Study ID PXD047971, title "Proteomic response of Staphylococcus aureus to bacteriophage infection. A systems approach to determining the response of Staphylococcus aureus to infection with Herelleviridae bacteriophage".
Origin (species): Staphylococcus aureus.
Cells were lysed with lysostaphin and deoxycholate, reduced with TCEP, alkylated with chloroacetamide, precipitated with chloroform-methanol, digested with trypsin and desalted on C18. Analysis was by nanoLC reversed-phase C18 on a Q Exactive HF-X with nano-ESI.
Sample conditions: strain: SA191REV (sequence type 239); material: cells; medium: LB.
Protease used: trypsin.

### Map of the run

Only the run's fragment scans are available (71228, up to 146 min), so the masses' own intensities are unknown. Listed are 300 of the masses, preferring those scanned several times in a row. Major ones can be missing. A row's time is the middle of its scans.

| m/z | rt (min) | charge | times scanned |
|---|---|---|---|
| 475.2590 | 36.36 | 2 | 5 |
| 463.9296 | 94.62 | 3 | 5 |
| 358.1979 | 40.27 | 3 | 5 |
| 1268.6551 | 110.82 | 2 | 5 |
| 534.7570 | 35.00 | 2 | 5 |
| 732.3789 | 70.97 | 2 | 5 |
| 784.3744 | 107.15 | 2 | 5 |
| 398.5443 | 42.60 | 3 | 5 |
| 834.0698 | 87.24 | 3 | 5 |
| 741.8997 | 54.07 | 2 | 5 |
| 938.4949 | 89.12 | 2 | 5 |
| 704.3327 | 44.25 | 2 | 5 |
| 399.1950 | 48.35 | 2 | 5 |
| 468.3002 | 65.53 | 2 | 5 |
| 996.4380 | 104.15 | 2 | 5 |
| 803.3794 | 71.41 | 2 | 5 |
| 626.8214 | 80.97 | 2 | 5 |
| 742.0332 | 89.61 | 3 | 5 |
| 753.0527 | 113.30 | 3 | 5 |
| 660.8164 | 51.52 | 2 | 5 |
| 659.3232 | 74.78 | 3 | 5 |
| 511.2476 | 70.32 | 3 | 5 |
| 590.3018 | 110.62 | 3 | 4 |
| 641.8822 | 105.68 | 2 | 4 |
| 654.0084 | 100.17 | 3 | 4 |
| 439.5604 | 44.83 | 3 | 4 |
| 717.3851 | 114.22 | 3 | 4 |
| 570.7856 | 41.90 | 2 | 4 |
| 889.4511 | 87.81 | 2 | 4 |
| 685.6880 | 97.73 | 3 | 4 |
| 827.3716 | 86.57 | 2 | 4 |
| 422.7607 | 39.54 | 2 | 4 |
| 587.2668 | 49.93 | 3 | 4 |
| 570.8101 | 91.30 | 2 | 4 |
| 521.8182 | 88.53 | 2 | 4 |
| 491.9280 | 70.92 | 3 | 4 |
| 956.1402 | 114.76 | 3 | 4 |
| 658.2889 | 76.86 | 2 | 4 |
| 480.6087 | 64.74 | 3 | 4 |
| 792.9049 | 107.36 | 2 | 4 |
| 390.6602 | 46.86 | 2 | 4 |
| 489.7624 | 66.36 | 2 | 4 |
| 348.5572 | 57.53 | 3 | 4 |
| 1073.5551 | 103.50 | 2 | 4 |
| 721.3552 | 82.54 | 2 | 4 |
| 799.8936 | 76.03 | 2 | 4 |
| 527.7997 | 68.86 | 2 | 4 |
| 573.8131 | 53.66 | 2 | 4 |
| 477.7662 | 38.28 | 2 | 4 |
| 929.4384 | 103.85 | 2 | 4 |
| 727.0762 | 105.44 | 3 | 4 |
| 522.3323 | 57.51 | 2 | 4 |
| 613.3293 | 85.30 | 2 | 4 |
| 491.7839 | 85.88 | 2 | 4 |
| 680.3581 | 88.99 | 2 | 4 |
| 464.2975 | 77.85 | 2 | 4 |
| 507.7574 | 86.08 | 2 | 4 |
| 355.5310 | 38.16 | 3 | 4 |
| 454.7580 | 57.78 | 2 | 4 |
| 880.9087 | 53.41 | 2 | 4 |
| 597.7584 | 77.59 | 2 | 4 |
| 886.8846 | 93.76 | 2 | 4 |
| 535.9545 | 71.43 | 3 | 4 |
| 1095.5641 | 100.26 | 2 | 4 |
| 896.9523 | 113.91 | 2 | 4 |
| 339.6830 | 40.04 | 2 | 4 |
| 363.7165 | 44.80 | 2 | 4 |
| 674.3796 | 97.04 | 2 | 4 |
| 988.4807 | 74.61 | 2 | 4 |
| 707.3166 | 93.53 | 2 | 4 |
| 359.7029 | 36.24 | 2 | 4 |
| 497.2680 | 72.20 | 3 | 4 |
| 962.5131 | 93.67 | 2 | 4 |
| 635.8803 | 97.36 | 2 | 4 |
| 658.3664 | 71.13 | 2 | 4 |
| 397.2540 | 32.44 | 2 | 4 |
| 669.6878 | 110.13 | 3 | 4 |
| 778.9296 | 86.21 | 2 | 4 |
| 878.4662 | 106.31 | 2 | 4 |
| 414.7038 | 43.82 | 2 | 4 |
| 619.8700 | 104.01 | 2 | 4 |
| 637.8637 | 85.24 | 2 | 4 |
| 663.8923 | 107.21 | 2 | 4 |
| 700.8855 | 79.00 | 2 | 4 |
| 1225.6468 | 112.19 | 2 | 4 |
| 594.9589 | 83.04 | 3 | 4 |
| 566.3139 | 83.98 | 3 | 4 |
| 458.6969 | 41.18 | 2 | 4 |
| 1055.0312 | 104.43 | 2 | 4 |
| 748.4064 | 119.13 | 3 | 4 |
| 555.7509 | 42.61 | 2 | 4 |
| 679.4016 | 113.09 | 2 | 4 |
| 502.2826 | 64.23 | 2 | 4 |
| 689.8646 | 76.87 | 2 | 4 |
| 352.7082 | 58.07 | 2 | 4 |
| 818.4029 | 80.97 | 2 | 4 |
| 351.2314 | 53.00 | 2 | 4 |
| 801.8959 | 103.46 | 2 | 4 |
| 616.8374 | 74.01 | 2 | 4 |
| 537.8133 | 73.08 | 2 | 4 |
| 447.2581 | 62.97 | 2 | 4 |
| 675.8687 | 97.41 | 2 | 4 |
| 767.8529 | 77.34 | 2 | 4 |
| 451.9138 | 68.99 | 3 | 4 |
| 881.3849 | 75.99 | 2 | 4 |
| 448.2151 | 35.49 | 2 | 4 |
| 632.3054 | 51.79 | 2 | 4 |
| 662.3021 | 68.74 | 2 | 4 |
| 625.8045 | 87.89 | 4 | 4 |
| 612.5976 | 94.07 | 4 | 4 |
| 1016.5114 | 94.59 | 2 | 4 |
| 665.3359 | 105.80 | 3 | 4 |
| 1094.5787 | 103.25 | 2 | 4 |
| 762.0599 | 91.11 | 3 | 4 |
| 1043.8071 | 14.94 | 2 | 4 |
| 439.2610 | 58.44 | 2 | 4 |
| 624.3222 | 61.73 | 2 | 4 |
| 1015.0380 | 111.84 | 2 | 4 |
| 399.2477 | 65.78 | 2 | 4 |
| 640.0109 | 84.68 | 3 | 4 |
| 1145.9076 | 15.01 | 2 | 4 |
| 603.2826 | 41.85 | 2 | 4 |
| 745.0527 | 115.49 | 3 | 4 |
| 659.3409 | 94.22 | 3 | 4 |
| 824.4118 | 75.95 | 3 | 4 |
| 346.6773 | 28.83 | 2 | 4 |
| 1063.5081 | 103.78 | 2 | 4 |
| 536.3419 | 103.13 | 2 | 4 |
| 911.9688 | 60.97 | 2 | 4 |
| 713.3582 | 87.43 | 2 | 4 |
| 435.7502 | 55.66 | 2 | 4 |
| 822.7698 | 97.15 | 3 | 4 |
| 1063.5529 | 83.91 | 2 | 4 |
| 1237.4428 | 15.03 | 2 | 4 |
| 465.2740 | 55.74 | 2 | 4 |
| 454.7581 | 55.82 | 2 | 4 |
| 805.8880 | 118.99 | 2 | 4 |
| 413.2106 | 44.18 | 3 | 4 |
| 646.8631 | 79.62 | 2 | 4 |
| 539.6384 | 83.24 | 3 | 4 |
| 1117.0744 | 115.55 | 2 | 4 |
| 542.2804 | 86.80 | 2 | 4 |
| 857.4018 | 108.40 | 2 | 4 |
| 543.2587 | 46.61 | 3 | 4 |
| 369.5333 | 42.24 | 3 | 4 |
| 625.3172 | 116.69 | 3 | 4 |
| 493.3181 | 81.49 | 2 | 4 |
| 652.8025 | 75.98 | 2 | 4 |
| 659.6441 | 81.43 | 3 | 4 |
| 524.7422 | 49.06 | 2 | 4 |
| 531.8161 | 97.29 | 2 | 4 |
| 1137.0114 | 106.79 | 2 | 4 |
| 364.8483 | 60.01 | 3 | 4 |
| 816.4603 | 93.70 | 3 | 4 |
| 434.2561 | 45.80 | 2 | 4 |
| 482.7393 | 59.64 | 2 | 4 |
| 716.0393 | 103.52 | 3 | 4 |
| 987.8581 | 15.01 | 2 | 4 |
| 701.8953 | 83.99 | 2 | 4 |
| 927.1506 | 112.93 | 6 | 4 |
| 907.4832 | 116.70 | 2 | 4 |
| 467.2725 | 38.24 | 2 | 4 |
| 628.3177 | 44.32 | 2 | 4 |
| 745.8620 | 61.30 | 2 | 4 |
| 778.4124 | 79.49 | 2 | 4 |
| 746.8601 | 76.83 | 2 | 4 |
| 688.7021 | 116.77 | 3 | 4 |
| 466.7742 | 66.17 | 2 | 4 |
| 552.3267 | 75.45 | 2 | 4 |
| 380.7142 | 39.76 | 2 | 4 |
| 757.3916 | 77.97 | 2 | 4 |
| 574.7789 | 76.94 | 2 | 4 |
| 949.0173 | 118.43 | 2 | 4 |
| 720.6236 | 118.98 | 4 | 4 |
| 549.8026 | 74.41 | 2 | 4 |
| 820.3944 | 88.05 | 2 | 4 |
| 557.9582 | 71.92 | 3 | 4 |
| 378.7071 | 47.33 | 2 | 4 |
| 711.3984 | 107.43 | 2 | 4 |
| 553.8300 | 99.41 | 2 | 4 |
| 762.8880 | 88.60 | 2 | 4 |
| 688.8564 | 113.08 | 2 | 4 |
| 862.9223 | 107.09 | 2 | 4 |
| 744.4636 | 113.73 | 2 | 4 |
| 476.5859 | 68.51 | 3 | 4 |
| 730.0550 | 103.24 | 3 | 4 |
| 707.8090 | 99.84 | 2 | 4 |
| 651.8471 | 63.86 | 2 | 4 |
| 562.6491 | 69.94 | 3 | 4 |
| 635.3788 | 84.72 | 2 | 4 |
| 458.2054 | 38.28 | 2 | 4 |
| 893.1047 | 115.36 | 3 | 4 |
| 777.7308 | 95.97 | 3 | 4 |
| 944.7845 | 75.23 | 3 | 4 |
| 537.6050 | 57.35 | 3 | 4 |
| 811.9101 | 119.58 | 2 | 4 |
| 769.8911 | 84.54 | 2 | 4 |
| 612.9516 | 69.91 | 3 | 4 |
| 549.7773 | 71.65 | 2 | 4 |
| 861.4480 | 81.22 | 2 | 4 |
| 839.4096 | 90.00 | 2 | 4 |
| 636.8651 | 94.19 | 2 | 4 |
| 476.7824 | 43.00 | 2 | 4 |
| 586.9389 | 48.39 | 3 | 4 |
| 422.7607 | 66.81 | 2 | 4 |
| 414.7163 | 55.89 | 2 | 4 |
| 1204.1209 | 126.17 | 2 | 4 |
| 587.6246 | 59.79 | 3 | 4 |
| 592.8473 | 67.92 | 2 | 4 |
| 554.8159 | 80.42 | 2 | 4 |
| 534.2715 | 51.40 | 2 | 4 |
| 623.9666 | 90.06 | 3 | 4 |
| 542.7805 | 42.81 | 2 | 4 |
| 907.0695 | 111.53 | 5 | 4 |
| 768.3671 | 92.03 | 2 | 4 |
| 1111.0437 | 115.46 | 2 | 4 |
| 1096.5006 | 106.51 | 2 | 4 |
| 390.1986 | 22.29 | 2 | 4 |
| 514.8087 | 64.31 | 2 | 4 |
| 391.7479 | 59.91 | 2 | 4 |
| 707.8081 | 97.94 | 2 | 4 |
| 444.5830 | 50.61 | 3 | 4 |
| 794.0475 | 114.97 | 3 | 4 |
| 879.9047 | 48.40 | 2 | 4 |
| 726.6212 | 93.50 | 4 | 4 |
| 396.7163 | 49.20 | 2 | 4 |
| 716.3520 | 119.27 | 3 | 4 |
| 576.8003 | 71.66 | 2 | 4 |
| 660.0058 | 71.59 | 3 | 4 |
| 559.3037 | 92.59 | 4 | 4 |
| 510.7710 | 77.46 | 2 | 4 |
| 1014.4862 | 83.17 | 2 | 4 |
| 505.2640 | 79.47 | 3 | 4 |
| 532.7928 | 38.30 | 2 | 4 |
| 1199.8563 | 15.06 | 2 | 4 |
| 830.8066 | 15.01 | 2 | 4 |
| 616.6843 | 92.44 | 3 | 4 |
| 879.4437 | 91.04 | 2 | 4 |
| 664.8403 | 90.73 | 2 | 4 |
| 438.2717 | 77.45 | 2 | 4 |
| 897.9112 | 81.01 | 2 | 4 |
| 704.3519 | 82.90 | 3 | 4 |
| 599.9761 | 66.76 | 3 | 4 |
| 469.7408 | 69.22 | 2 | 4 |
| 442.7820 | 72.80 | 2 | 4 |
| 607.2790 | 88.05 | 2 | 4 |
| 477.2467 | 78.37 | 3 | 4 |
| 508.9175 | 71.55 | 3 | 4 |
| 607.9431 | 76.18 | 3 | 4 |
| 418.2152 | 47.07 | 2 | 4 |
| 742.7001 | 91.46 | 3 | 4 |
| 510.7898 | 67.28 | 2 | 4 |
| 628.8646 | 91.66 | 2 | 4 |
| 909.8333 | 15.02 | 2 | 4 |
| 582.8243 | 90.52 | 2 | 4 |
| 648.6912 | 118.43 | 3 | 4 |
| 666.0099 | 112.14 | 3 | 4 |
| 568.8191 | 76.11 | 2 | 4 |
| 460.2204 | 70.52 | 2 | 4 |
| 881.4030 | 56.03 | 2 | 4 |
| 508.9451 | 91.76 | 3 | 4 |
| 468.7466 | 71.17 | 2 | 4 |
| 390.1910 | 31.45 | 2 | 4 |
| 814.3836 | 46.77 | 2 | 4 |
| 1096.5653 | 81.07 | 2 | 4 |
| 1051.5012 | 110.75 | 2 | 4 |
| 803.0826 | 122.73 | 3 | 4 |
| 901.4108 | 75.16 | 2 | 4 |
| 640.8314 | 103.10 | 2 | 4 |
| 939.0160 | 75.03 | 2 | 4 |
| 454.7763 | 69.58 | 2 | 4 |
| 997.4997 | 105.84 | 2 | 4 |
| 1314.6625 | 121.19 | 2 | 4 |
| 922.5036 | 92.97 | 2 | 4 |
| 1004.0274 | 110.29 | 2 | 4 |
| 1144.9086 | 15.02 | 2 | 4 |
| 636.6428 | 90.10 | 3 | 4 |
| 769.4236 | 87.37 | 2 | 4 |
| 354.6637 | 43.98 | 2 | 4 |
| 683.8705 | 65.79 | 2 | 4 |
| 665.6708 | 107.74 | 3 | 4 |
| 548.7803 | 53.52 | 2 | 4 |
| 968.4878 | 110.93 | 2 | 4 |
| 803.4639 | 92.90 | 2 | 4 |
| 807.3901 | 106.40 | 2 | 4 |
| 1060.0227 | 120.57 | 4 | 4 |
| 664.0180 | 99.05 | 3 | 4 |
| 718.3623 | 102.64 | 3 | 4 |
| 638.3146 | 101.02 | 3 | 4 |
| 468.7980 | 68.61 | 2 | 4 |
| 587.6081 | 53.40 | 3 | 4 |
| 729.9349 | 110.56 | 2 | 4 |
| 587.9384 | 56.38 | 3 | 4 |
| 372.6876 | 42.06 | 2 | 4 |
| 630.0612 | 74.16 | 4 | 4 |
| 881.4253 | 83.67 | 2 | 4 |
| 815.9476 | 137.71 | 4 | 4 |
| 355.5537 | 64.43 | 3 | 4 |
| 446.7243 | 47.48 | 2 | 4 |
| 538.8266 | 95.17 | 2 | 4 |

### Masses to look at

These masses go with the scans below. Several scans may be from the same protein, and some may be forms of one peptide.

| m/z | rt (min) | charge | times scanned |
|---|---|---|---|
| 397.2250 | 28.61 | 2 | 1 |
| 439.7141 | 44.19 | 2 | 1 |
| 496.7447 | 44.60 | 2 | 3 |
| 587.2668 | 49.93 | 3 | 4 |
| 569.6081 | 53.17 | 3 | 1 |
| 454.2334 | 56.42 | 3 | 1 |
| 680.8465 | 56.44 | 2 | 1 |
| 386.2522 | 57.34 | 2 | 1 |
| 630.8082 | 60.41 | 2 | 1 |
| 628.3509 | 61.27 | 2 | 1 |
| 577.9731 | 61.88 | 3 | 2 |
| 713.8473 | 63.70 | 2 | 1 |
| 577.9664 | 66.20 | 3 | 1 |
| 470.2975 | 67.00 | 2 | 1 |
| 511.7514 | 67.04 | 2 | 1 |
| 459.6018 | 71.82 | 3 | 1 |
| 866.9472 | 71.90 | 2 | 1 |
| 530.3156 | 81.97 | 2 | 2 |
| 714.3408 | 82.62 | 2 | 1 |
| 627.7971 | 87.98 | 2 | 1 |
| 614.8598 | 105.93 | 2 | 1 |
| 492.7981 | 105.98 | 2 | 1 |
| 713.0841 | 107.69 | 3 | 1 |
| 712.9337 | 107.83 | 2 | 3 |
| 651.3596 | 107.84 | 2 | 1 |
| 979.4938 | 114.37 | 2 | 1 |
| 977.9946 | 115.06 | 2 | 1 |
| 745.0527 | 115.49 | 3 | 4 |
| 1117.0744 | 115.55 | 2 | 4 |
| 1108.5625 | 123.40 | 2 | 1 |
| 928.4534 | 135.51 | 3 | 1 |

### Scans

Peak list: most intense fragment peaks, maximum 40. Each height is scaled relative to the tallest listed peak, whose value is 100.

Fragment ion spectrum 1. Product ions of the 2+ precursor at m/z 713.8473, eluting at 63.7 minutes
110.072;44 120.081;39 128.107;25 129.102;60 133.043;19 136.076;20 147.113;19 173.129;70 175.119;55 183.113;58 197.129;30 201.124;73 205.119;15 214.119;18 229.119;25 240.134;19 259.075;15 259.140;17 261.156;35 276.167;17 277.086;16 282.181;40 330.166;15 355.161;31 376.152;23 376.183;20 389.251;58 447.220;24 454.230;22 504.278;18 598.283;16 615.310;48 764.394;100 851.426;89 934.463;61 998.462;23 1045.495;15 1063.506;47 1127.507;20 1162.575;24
Candidate peptides:
#1 VTVEM(+15.99)SPYDLTR - 0.99
Peaks accounted for: immonium Y 136.08, a2 173.13, y1 175.12, b2-H2O 183.11, b2 201.12, int. VE 229.12, int. EM(+15.99)-H2O 259.08, y2-NH3 259.14, y2 276.17, int. EM(+15.99) 277.09, b3-H2O 282.18, int. TVE 330.17, int. VEM(+15.99) 376.15, y3 389.25, y4 504.28, y6 764.39, y7 851.43, y8-CH4SO 934.46, y8 998.46, y9-CH4SO 1063.51, y9 1127.51, y10-CH4SO 1162.58

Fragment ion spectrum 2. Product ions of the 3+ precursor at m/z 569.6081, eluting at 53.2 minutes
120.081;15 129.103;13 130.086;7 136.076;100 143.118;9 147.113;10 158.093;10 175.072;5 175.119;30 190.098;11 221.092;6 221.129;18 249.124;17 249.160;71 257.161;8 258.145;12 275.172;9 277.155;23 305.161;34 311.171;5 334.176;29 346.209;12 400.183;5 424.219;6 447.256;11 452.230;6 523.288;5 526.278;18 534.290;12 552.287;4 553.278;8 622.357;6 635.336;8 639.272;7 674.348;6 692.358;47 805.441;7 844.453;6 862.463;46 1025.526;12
Candidate peptides:
#1 HSDIADLVNHTN(+0.98)GQGK - 0.25
#2 KKVTFEEYQEM(+15.99)MK - 0.15
#3 HSDIADLVN(+0.98)HTNGQGK - 0.10
Fragments explained for the first candidate: y1-H2O 129.10, y1-NH3 130.09, y1 147.11, b6 639.27

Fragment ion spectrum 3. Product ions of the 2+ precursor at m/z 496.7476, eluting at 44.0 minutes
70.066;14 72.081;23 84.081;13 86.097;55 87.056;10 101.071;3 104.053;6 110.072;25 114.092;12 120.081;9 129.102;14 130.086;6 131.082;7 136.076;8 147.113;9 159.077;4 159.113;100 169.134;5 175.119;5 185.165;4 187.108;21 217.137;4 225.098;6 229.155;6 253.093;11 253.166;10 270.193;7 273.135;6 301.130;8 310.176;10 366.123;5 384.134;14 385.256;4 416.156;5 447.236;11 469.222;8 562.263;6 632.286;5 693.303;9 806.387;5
Candidate peptides:
#1 SVIMDHYK - 0.99
Peaks accounted for: immonium V 72.08, immonium K-NH3 84.08, immonium L/I 86.10, immonium M 104.05, immonium H 110.07, y1-H2O 129.10, y1-NH3 130.09, immonium Y 136.08, y1 147.11, a2 159.11, b2 187.11, int. DH-CO 225.10, int. DH 253.09, int. HY-CO 273.14, int. HY 301.13, y2 310.18, int. MDH 384.13, int. DHY 416.16, y3 447.24, y4 562.26, y5 693.30, y6 806.39

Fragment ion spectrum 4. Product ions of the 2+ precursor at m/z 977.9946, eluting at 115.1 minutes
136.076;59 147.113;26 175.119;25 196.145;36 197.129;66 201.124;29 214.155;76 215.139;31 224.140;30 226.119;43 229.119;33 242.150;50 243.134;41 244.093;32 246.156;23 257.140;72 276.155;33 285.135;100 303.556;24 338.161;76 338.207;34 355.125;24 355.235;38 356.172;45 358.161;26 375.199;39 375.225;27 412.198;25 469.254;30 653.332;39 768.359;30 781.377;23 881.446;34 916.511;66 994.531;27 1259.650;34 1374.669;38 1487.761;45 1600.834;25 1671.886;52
Candidate peptides:
#1 QLLEDQAYILDMFVEK - 0.99
Peaks accounted for: immonium Y 136.08, y1 147.11, a2 214.16, b2-H2O 224.14, b2 242.15, y2 276.16, b3-NH3 338.21, b3 355.24, int. LED 358.16, y3 375.23, y5 653.33, y6 768.36, b7-NH3 781.38, y7 881.45, y8 994.53

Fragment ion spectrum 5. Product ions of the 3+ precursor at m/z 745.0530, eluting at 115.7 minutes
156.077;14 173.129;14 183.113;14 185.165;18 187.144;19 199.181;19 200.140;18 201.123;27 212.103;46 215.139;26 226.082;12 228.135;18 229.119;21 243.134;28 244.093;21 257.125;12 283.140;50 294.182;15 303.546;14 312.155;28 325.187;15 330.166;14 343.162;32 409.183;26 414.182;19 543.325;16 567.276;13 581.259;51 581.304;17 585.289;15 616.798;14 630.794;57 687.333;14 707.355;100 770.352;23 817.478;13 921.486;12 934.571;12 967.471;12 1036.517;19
Candidate peptides:
#1 QDVIELEGTVLDTLPNAMFK - 0.90
Peaks accounted for: b2-H2O 226.08, b2 244.09, int. PNA 283.14, y2 294.18, int. LDT-H2O 312.16, int. LPN 325.19, int. LDT 330.17, b3 343.16, int. PNAM 414.18, b5-H2O 567.28, b5 585.29, y6 707.36, y8 921.49, b9-H2O 967.47, y9 1036.52

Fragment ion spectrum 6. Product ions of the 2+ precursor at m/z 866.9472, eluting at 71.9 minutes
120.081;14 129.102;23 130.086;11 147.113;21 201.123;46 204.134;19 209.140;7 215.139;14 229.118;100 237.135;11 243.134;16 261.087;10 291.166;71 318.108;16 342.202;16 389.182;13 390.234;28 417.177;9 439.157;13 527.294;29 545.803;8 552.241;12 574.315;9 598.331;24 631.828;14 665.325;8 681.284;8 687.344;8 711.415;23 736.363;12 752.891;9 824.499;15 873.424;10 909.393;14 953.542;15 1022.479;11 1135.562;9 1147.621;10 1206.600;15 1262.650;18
Candidate peptides:
#1 VELEN(+0.98)GHEILAHVSGK - 0.99
Peaks accounted for: y1-H2O 129.10, y1-NH3 130.09, y1 147.11, a2 201.12, y2 204.13, int. HV-CO 209.14, int. EL-CO 215.14, b2 229.12, int. HV 237.14, int. EL 243.13, y3 291.17, b3 342.20, y4 390.23, int. EN(+0.98)GH 439.16, y5 527.29, y10++ 545.80, y11++ 574.32, y6 598.33, y12++ 631.83, y13-H2O++ 687.34, y7 711.42, y14++ 752.89, y8 824.50, b8 909.39, y9 953.54, b9 1022.48, b10 1135.56, y11 1147.62, b11 1206.60, y12 1262.65

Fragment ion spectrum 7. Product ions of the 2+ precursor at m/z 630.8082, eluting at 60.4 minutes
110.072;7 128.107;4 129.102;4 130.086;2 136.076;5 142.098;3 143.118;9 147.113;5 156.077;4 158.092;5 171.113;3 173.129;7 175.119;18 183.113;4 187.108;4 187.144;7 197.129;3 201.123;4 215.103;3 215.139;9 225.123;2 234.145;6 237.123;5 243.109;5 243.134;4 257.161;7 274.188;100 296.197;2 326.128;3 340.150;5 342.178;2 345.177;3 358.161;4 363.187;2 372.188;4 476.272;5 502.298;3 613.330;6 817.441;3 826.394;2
Candidate peptides:
#1 GITYDSGGYSIK - 0.90
Peaks accounted for: y1-H2O 129.10, y1-NH3 130.09, immonium Y 136.08, a2 143.12, y1 147.11, b2 171.11, y8 826.39

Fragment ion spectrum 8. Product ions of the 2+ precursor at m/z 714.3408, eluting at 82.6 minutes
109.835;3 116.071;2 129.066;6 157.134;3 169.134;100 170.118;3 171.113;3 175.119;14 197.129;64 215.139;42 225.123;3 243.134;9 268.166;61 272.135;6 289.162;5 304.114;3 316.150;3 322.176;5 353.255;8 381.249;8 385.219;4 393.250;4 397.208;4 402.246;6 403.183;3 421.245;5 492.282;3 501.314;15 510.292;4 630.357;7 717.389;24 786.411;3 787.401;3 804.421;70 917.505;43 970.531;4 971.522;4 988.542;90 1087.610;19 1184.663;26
Candidate peptides:
#1 MNFNNLDQLYR - 0.60
Peaks accounted for: y1 175.12

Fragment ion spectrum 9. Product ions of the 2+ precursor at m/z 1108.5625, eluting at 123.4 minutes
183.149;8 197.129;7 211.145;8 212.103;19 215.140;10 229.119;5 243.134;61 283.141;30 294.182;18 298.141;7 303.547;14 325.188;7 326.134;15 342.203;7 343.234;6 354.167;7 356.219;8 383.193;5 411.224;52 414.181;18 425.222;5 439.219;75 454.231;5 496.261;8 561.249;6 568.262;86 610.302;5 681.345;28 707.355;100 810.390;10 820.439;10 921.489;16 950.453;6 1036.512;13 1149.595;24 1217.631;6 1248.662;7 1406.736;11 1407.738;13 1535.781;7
Against scan 5, this peptide measures about 17.03 Da lighter. Shared peaks include that scan's y2, y6, y8 and y9. Shifted by that mass: that scan's b3 to 326.13, b5 to 568.26.
Candidate peptides:
#1 (-17.03)-QDVIELEGTVLDTLPNAMFK - 0.99
Peaks accounted for: int. LP-CO 183.15, int. TL-H2O 197.13, int. LP 211.15, int. PN 212.10, int. TL 215.14, int. LD 229.12, int. IE 243.13, int. PNA 283.14, y2 294.18, a3 298.14, int. LPN 325.19, b3 326.13, int. VIE 342.20, int. IEL 356.22, a4 411.22, int. PNAM 414.18, y3 425.22, b4 439.22, y4 496.26, int. PNAMF 561.25, b5 568.26, y5 610.30, b6 681.35, y6 707.36, b7 810.39, y7 820.44, y8 921.49, b9-H2O 950.45, y9 1036.51, y10 1149.60, y11 1248.66, y13 1406.74, y13 iso1 1407.74, y14 1535.78

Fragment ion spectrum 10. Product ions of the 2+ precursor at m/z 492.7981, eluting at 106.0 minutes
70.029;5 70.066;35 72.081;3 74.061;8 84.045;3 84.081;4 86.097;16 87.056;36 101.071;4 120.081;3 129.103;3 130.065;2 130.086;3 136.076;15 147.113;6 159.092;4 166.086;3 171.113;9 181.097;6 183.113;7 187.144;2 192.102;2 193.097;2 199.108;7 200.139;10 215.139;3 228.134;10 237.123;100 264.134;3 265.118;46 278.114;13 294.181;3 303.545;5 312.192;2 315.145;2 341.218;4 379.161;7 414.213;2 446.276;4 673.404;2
Candidate peptides:
#1 PTIVQWLK - 0.30
Peaks accounted for: immonium P 70.07, immonium V 72.08, immonium T 74.06, immonium Q-NH3 84.05, immonium K-NH3 84.08, immonium L/I 86.10, immonium Q 101.07, y1-H2O 129.10, y1-NH3 130.09, y1 147.11, immonium W 159.09, a2 171.11, b2-H2O 181.10, b2 199.11, b3-H2O 294.18, b3 312.19, int. IVQ 341.22, int. VQW 414.21, y3 446.28, y5 673.40

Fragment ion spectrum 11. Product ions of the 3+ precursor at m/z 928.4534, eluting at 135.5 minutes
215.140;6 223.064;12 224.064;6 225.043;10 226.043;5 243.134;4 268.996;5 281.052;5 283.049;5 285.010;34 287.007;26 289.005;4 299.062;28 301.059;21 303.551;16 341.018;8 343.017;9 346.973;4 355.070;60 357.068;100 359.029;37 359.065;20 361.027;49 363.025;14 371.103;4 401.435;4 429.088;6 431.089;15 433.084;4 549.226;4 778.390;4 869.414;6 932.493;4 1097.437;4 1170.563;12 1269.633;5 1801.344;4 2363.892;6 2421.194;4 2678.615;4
Candidate peptides: unknown

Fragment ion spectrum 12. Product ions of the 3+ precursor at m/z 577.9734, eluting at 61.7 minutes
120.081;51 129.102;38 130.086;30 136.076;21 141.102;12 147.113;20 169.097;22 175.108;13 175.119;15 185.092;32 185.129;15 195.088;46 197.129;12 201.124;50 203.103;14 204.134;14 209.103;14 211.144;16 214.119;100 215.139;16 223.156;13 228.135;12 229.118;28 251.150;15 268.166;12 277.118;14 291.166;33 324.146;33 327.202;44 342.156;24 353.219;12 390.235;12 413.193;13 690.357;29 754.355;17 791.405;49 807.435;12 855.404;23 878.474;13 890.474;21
Against scan 6, this peptide measures about 0.98 Da lighter. Recurring here: scan 6's b2, y1, y2, y3 and y4.
Candidate peptides:
#1 VELENGHEILAHVSGK - 0.90
Peaks accounted for: y1-H2O 129.10, y1-NH3 130.09, y1 147.11, a2 201.12, y2 204.13, b2 229.12, y3 291.17, y4 390.24

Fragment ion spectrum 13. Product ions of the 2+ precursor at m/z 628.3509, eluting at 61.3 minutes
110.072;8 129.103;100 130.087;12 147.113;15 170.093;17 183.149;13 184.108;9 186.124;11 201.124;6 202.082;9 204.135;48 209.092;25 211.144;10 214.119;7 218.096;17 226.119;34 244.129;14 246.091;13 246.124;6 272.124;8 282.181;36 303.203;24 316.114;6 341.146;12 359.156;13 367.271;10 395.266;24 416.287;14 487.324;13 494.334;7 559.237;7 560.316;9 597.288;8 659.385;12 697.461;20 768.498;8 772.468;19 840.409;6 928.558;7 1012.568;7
Candidate peptides:
#1 DKDEAPIALVGK - 0.99
Peaks accounted for: y1-H2O 129.10, y1-NH3 130.09, y1 147.11, y2-H2O 186.12, y2 204.14, b2-H2O 226.12, b2 244.13, int. API 282.18, y3 303.20, int. DEA 316.11, b3-H2O 341.15, b3 359.16, int. PIAL 395.27, y4 416.29, y5 487.32, int. PIALV 494.33, b5 559.24, y7 697.46, y8 768.50, b8 840.41, y10 1012.57

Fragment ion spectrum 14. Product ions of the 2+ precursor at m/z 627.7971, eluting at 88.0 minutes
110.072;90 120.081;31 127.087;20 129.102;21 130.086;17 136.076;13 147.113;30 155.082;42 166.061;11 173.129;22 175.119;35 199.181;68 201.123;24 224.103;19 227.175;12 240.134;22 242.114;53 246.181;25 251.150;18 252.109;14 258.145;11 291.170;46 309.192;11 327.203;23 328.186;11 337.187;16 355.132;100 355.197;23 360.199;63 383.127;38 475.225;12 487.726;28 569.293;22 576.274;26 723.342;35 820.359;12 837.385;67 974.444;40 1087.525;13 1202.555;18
Candidate peptides:
#1 MEEEMFLGLR - 0.30
Peaks accounted for: immonium F 120.08, y1 175.12, y6-NH3++ 360.20
Looks chimeric with: LLPGSLVDIHNFTDANR, 3+, precursor 628.00. Ions: b2 227.18, y4 475.23, y5 576.27, y6 723.34, y7 837.39, y8 974.44, y9 1087.53, y10 1202.56

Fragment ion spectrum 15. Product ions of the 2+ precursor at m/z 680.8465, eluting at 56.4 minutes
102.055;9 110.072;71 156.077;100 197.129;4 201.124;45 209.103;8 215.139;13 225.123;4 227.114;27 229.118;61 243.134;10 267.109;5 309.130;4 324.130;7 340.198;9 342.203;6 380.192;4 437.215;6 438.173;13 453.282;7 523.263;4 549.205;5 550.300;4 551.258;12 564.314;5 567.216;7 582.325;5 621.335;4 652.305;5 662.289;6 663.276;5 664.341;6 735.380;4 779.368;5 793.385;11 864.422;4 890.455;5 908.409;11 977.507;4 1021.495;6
Against scan 6, this peptide measures about 372.20 Da lighter. The peaks in common include scan 6's b2 and b3. Shifted by that mass: scan 6's y12 to 890.46 (y8 here).
Candidate peptides:
#1 VELENGHEILAH - 0.99
Peaks accounted for: immonium E 102.06, immonium H 110.07, y1 156.08, a2 201.12, y2-H2O 209.10, int. EL-CO 215.14, int. EL-H2O 225.12, y2 227.11, b2 229.12, int. EL 243.13, int. HE 267.11, int. NGH 309.13, int. GHE 324.13, y3 340.20, b3 342.20, int. HEI 380.19, y8-NH3++ 437.22, int. ENGH 438.17, y4 453.28, y5-H2O 564.31, y5 582.33, b7 779.37, y8 890.46, b8 908.41, b9 1021.50

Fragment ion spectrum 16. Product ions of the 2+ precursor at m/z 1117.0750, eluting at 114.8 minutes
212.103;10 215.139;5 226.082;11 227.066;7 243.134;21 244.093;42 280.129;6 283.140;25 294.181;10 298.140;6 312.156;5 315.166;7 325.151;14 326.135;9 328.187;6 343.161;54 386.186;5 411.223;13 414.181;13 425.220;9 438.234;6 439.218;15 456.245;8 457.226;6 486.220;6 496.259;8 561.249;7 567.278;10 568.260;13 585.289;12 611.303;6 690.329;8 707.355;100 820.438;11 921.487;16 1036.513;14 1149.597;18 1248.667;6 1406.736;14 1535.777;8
Same neutral mass as scan 5, in a different charge state. Recurring here: scan 5's b2, b3, b5, y2, y6, y8 and y9.
Candidate peptides:
#1 QDVIELEGTVLDTLPNAMFK - 0.99
Peaks accounted for: int. PN 212.10, int. TL 215.14, b2-H2O 226.08, b2-NH3 227.07, int. IE 243.13, b2 244.09, int. PNA 283.14, y2 294.18, a3 315.17, b3-H2O 325.15, b3-NH3 326.14, int. DVI 328.19, b3 343.16, int. PNAM 414.18, y3 425.22, b4-H2O 438.23, b4-NH3 439.22, b4 456.25, int. DVIE 457.23, y4 496.26, int. PNAMF 561.25, b5-H2O 567.28, b5-NH3 568.26, b5 585.29, y6-NH3 690.33, y6 707.36, y7 820.44, y8 921.49, y9 1036.51, y10 1149.60, y11 1248.67, y13 1406.74, y14 1535.78

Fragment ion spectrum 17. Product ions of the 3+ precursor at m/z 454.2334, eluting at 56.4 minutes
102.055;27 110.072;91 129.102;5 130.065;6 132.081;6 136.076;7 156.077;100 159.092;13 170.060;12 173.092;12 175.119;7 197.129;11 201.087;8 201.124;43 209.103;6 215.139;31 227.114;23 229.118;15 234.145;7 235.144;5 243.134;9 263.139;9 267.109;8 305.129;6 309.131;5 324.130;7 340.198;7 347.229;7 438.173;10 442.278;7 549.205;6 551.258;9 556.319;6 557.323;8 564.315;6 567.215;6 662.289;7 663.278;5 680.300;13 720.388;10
The same neutral mass as scan 15, at another charge and at about the same time. Shared peaks include that scan's b2, y1, y2 and y3.
Candidate peptides:
#1 VELENGHEILAH - 0.75
Peaks accounted for: immonium E 102.06, immonium H 110.07, y1 156.08, a2 201.12, y2-H2O 209.10, int. EL-CO 215.14, y2 227.11, b2 229.12, int. EL 243.13, int. HE 267.11, int. NGH 309.13, int. GHE 324.13, y3 340.20, int. ENGH 438.17, y5-H2O 564.32

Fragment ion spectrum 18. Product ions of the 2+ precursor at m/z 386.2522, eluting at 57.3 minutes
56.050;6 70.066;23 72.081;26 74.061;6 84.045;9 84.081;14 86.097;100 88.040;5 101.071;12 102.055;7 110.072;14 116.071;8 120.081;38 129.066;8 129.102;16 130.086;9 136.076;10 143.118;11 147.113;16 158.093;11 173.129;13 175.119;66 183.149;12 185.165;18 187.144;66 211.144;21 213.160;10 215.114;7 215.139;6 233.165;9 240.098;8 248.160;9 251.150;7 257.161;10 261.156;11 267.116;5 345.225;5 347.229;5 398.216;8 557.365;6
Candidate peptides: not identified

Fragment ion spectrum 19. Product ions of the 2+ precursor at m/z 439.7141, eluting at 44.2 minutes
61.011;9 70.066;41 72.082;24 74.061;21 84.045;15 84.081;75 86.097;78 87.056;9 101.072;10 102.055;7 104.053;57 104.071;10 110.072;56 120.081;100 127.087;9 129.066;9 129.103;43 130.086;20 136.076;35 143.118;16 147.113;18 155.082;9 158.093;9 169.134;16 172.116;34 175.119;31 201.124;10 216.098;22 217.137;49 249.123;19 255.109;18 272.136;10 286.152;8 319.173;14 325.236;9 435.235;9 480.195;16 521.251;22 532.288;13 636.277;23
Candidate peptides:
#1 TNMPPYR - 0.99
Peaks accounted for: immonium P 70.07, a1 74.06, immonium N 87.06, immonium M 104.05, immonium Y 136.08, y1-NH3 158.09, y1 175.12, b2 216.10, y3 435.24, y4 532.29

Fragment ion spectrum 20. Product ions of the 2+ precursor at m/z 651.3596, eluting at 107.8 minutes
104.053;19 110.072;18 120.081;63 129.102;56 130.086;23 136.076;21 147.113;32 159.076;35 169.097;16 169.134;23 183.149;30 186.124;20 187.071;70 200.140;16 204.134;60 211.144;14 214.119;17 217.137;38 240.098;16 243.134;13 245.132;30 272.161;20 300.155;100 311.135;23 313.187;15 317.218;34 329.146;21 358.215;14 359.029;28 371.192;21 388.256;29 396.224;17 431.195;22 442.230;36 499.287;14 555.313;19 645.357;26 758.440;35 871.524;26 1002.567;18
Candidate peptides:
#1 DAIMLLEQAIGK - 0.99
Peaks accounted for: immonium M 104.05, y1-H2O 129.10, y1-NH3 130.09, y1 147.11, a2 159.08, y2-H2O 186.12, b2 187.07, y2 204.13, int. IM-CO 217.14, int. LE 243.13, int. IM 245.13, a3 272.16, b3 300.16, int. EQA-H2O 311.14, int. QAI 313.19, y3 317.22, int. EQA 329.15, int. IML 358.22, int. LEQ 371.19, y4 388.26, b4 431.20, int. LEQA 442.23, y5-NH3 499.29, y6 645.36, y7 758.44, y8 871.52, y9 1002.57

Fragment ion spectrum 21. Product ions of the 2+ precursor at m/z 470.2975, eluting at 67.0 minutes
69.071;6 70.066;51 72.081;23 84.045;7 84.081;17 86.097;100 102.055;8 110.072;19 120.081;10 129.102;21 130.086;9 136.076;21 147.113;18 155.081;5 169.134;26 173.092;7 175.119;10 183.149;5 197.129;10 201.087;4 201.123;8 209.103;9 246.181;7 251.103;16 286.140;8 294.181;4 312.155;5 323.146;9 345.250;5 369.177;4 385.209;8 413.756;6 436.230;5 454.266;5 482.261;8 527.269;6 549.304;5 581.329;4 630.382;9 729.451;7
Candidate peptides:
#1 EIPAALVVK - 0.65
Peaks accounted for: immonium P 70.07, immonium V 72.08, immonium E-H2O 84.05, immonium K-NH3 84.08, immonium L/I 86.10, a1 102.06, y1-H2O 129.10, y1-NH3 130.09, y1 147.11, y2 246.18, y3 345.25, a5 454.27, b5 482.26

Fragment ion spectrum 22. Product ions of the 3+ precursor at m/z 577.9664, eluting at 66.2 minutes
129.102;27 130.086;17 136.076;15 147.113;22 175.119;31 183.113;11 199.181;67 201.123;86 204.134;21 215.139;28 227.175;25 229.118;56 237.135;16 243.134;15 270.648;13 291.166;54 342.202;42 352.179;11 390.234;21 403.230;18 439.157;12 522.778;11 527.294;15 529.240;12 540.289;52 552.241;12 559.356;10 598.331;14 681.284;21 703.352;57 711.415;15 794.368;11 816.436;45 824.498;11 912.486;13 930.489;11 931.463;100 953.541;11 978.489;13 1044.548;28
The same precursor as scan 12, but 5 min later. Recurring here: that scan's b2, y1, y2, y3 and y4.
Candidate peptides:
#1 VELENGHEILAHVSGK - 0.90
Peaks accounted for: y1-H2O 129.10, y1-NH3 130.09, y1 147.11, a2 201.12, y2 204.13, b2 229.12, y3 291.17, b3 342.20, y4 390.23, y5 527.29, y6 598.33, y7 711.42, y8 824.50, y9 953.54

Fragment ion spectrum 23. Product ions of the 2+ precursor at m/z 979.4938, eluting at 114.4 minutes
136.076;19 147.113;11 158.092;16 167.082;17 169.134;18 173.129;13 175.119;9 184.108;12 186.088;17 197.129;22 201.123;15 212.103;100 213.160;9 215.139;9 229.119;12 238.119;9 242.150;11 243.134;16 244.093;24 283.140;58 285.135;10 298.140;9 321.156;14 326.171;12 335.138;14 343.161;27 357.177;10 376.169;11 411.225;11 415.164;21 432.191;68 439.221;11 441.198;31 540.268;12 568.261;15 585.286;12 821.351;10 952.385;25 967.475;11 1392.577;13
Compared with scan 16, this peptide measures about 275.16 Da lighter. Recurring here: that scan's b2, b3 and b5. Shifted by that mass: scan 16's y6 to 432.19 (y4 here).
Candidate peptides:
#1 QDVIELEGTVLDTLPNAM - 0.90
Peaks accounted for: b2 244.09, int. PNA 283.14, y3 335.14, b3 343.16, y4-NH3 415.16, y4 432.19, b4-NH3 439.22, b5-NH3 568.26, b5 585.29, b9-H2O 967.48

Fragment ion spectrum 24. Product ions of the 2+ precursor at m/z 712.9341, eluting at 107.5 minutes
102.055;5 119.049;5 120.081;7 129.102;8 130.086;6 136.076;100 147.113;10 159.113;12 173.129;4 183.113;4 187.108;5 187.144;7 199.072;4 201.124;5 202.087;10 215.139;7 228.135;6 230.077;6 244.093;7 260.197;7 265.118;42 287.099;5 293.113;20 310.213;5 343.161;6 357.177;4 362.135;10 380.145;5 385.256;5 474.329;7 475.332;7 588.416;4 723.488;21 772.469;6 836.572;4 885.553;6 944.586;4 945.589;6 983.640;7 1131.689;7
Candidate peptides:
#1 INDVFIPLKPLR - 0.90
Peaks accounted for: immonium F 120.08, b2 228.14, b3 343.16, y3 385.26, y6 723.49, y7 836.57, y8 983.64

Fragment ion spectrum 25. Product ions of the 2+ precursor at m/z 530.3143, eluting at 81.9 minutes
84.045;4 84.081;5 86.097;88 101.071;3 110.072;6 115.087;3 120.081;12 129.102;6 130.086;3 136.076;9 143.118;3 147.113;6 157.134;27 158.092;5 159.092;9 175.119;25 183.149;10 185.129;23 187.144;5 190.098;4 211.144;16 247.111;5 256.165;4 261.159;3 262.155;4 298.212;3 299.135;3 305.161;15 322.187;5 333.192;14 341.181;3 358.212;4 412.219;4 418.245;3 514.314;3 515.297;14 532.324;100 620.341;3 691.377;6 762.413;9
Candidate peptides:
#1 LAIAVSLMNK - 0.35
#2 LAKMILENK - 0.15
Fragments explained for the first candidate: immonium K-NH3 84.08, immonium L/I 86.10, y1-H2O 129.10, y1-NH3 130.09, y1 147.11, a2 157.13, b2 185.13, int. AIA 256.17, y2 261.16, b3 298.21, y6 691.38, y7 762.41

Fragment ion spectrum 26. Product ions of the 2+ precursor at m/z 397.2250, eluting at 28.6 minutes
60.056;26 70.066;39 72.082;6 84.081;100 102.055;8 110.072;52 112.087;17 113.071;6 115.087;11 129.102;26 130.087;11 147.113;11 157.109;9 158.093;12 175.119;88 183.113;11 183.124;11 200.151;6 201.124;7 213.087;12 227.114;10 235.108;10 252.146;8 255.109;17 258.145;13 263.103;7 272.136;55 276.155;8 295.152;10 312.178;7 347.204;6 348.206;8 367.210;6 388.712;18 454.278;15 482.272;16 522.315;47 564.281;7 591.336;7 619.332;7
Candidate peptides: no peptide assigned

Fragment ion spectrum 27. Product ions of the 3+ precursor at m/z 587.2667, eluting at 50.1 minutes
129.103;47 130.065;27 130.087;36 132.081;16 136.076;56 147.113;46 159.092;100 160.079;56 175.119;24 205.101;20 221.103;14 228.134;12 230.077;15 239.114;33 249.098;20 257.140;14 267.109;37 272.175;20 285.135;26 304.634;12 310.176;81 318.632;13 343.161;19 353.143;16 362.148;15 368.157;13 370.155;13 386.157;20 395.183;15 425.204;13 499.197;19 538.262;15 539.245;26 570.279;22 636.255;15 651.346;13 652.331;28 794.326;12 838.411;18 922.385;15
Candidate peptides:
#1 GC(+57.02)SISMASASMMTQAVK - 0.55
#2 GEADVTRSDSGM(+15.99)IDYK - 0.20
Fragments explained for the first candidate: y1-H2O 129.10, y1-NH3 130.09, y1 147.11, b6 636.26, b8 794.33

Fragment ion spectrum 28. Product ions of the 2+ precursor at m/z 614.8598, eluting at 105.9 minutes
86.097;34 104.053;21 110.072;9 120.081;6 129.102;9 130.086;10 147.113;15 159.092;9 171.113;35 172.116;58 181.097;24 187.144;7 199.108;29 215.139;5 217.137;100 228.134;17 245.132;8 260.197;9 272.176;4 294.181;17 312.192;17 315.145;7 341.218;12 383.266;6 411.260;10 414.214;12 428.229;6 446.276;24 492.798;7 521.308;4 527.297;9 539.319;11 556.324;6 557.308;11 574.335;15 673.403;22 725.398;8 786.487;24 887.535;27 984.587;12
Candidate peptides:
#1 MIPTIVQWLK - 0.99
Peaks accounted for: immonium L/I 86.10, immonium M 104.05, y1-H2O 129.10, y1-NH3 130.09, y1 147.11, immonium W 159.09, int. PT-CO 171.11, int. PT-H2O 181.10, int. TI-CO 187.14, int. PT 199.11, int. TI 215.14, a2 217.14, int. VQ 228.13, b2 245.13, y2 260.20, int. IPT-H2O 294.18, int. IPT 312.19, int. QW 315.15, int. IVQ 341.22, int. PTIV 411.26, int. VQW 414.21, int. QWL 428.23, y3 446.28, y8++ 492.80, int. IVQW 527.30, int. PTIVQ 539.32, y4-H2O 556.32, y4-NH3 557.31, y4 574.34, y5 673.40, int. PTIVQW 725.40, y6 786.49, y7 887.54, y8 984.59

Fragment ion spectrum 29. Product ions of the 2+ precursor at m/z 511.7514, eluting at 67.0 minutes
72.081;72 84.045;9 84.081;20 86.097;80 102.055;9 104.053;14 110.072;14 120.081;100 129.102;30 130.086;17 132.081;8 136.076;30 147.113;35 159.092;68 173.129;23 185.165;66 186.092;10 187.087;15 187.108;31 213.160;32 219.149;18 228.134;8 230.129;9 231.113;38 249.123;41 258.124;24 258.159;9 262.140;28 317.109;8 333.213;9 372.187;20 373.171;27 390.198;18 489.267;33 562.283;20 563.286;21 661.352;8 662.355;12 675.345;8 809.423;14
Candidate peptides:
#1 EFAWVQDK - 0.99
Peaks accounted for: immonium V 72.08, immonium E-H2O 84.05, immonium K-NH3 84.08, a1 102.06, immonium F 120.08, y1-H2O 129.10, y1-NH3 130.09, y1 147.11, immonium W 159.09, int. VQ 228.13, int. AW-CO 230.13, a2 249.12, int. AW 258.12, y2 262.14, y3-H2O 372.19, y3-NH3 373.17, y3 390.20, y4 489.27, y5 675.35

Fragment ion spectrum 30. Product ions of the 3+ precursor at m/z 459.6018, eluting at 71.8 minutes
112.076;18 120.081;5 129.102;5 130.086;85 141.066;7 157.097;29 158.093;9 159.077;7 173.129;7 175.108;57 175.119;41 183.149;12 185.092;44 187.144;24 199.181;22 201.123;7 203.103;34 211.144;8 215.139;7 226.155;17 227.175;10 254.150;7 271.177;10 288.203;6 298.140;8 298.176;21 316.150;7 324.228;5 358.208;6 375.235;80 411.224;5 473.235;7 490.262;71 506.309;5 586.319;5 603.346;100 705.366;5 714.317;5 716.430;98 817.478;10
Candidate peptides:
#1 IPIIIISGNHDGK - 0.90
Peaks accounted for: y1-H2O 129.10, y1-NH3 130.09, a2 183.15, b2 211.14, b3 324.23, y7 714.32
Looks chimeric with: TTLLDSIR, 2+, precursor 459.77. Ions: y1 175.12, b2 203.10, y2 288.20, y3 375.24, y4 490.26, y5 603.35, y6 716.43, y7 817.48

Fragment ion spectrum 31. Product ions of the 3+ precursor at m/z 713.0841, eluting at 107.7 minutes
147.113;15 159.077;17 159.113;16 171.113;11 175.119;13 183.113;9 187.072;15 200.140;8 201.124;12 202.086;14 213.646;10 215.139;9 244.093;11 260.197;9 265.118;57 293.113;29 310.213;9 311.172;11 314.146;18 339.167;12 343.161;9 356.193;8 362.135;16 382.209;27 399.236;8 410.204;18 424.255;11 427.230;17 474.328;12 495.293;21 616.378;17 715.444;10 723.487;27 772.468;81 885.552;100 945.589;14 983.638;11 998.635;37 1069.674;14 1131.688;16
Candidate peptides:
#1 VTINDGIINDVFIPLKPLR - 0.60
Peaks accounted for: y1 175.12, b2-H2O 183.11, b2 201.12, y6 723.49, y8 983.64
Looks chimeric with: LGANAILGVSIAVAR, 2+, precursor 712.93. Ions: b2 171.11, b4 356.19, b5 427.23, y6 616.38, y7 715.44, y8 772.47, y9 885.55, y10 998.64, y11 1069.67

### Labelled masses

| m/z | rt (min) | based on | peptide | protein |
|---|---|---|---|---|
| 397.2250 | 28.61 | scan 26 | unassigned | - |
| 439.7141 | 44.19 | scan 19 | TNMPPYR | VOC family protein (A0A6G4Z7N1) |
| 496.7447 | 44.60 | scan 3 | SVIMDHYK | uscU |
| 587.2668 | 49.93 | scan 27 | GC(+57.02)SISMASASMMTQAVK (uncertain) | uscU, if the peptide is right |
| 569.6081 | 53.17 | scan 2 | HSDIADLVNHTN(+0.98)GQGK (only a guess) | Probable cytosol aminopeptidase (A0A6A9GS39), if the peptide is right |
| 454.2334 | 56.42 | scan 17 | VELENGHEILAH (uncertain) | infA, if the peptide is right |
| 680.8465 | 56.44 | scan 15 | VELENGHEILAH | infA |
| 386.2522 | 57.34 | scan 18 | unassigned | - |
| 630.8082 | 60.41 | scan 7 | GITYDSGGYSIK | Probable cytosol aminopeptidase (A0A6A9GS39) |
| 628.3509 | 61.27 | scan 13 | DKDEAPIALVGK | Probable cytosol aminopeptidase (A0A6A9GS39) |
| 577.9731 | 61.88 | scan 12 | VELENGHEILAHVSGK | infA |
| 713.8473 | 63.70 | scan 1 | VTVEM(+15.99)SPYDLTR | infA |
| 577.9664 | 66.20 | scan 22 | VELENGHEILAHVSGK | infA |
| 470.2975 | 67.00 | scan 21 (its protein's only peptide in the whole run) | EIPAALVVK (uncertain) | Nitrite reductase large subunit (A0AB74E474), if the peptide is right (rests on one peptide) |
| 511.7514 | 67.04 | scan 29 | EFAWVQDK | VOC family protein (A0A6G4Z7N1) |
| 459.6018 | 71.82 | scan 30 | IPIIIISGNHDGK | sbcD |
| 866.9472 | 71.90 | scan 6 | VELEN(+0.98)GHEILAHVSGK | infA |
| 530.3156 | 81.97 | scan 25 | LAIAVSLMNK (only a guess) | - |
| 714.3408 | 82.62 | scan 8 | MNFNNLDQLYR (uncertain) | uscU, if the peptide is right |
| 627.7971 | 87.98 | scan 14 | MEEEMFLGLR (only a guess) | hemN, if the peptide is right |
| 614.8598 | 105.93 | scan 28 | MIPTIVQWLK | Probable cytosol aminopeptidase (A0A6A9GS39) |
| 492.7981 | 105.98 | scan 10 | PTIVQWLK (only a guess) | Probable cytosol aminopeptidase (A0A6A9GS39), if the peptide is right |
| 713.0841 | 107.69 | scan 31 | VTINDGIINDVFIPLKPLR (uncertain) | sbcD, if the peptide is right |
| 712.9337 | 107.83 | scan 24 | INDVFIPLKPLR | sbcD |
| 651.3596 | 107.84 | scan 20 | DAIMLLEQAIGK | sbcD |
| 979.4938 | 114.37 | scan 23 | QDVIELEGTVLDTLPNAM | infA |
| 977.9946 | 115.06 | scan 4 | QLLEDQAYILDMFVEK | sbcD |
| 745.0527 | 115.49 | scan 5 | QDVIELEGTVLDTLPNAMFK | infA |
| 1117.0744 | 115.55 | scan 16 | QDVIELEGTVLDTLPNAMFK | infA |
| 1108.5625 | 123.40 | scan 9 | (-17.03)-QDVIELEGTVLDTLPNAMFK | infA |
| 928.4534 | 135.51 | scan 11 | unassigned | - |

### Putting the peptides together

- Scans 1, 5, 6, 9, 12, 15, 16, 22 and 23: 5 peptides of Translation initiation factor IF-1 (infA, P65118). These scans cover residues 4-39 and 53-64 of its 72 residues. Scan 17 may belong here too.
- Scans 4, 20, 24 and 30: 4 peptides of Nuclease SbcCD subunit D (sbcD, A0A641AAQ1). These scans cover residues 19-34, 58-69, 76-88 and 252-263 of its 373 residues. Scan 31 may belong here too.
- Scans 7, 13 and 28: 3 peptides of Probable cytosol aminopeptidase (GAY51_03345, A0A6A9GS39). These scans cover residues 248-271 and 480-489 of its 491 residues. Scans 2 and 10 may belong here too.
- Scans 19 and 29: 2 peptides of VOC family protein (G6Y33_08545, A0A6G4Z7N1). These scans cover residues 108-122 of its 133 residues.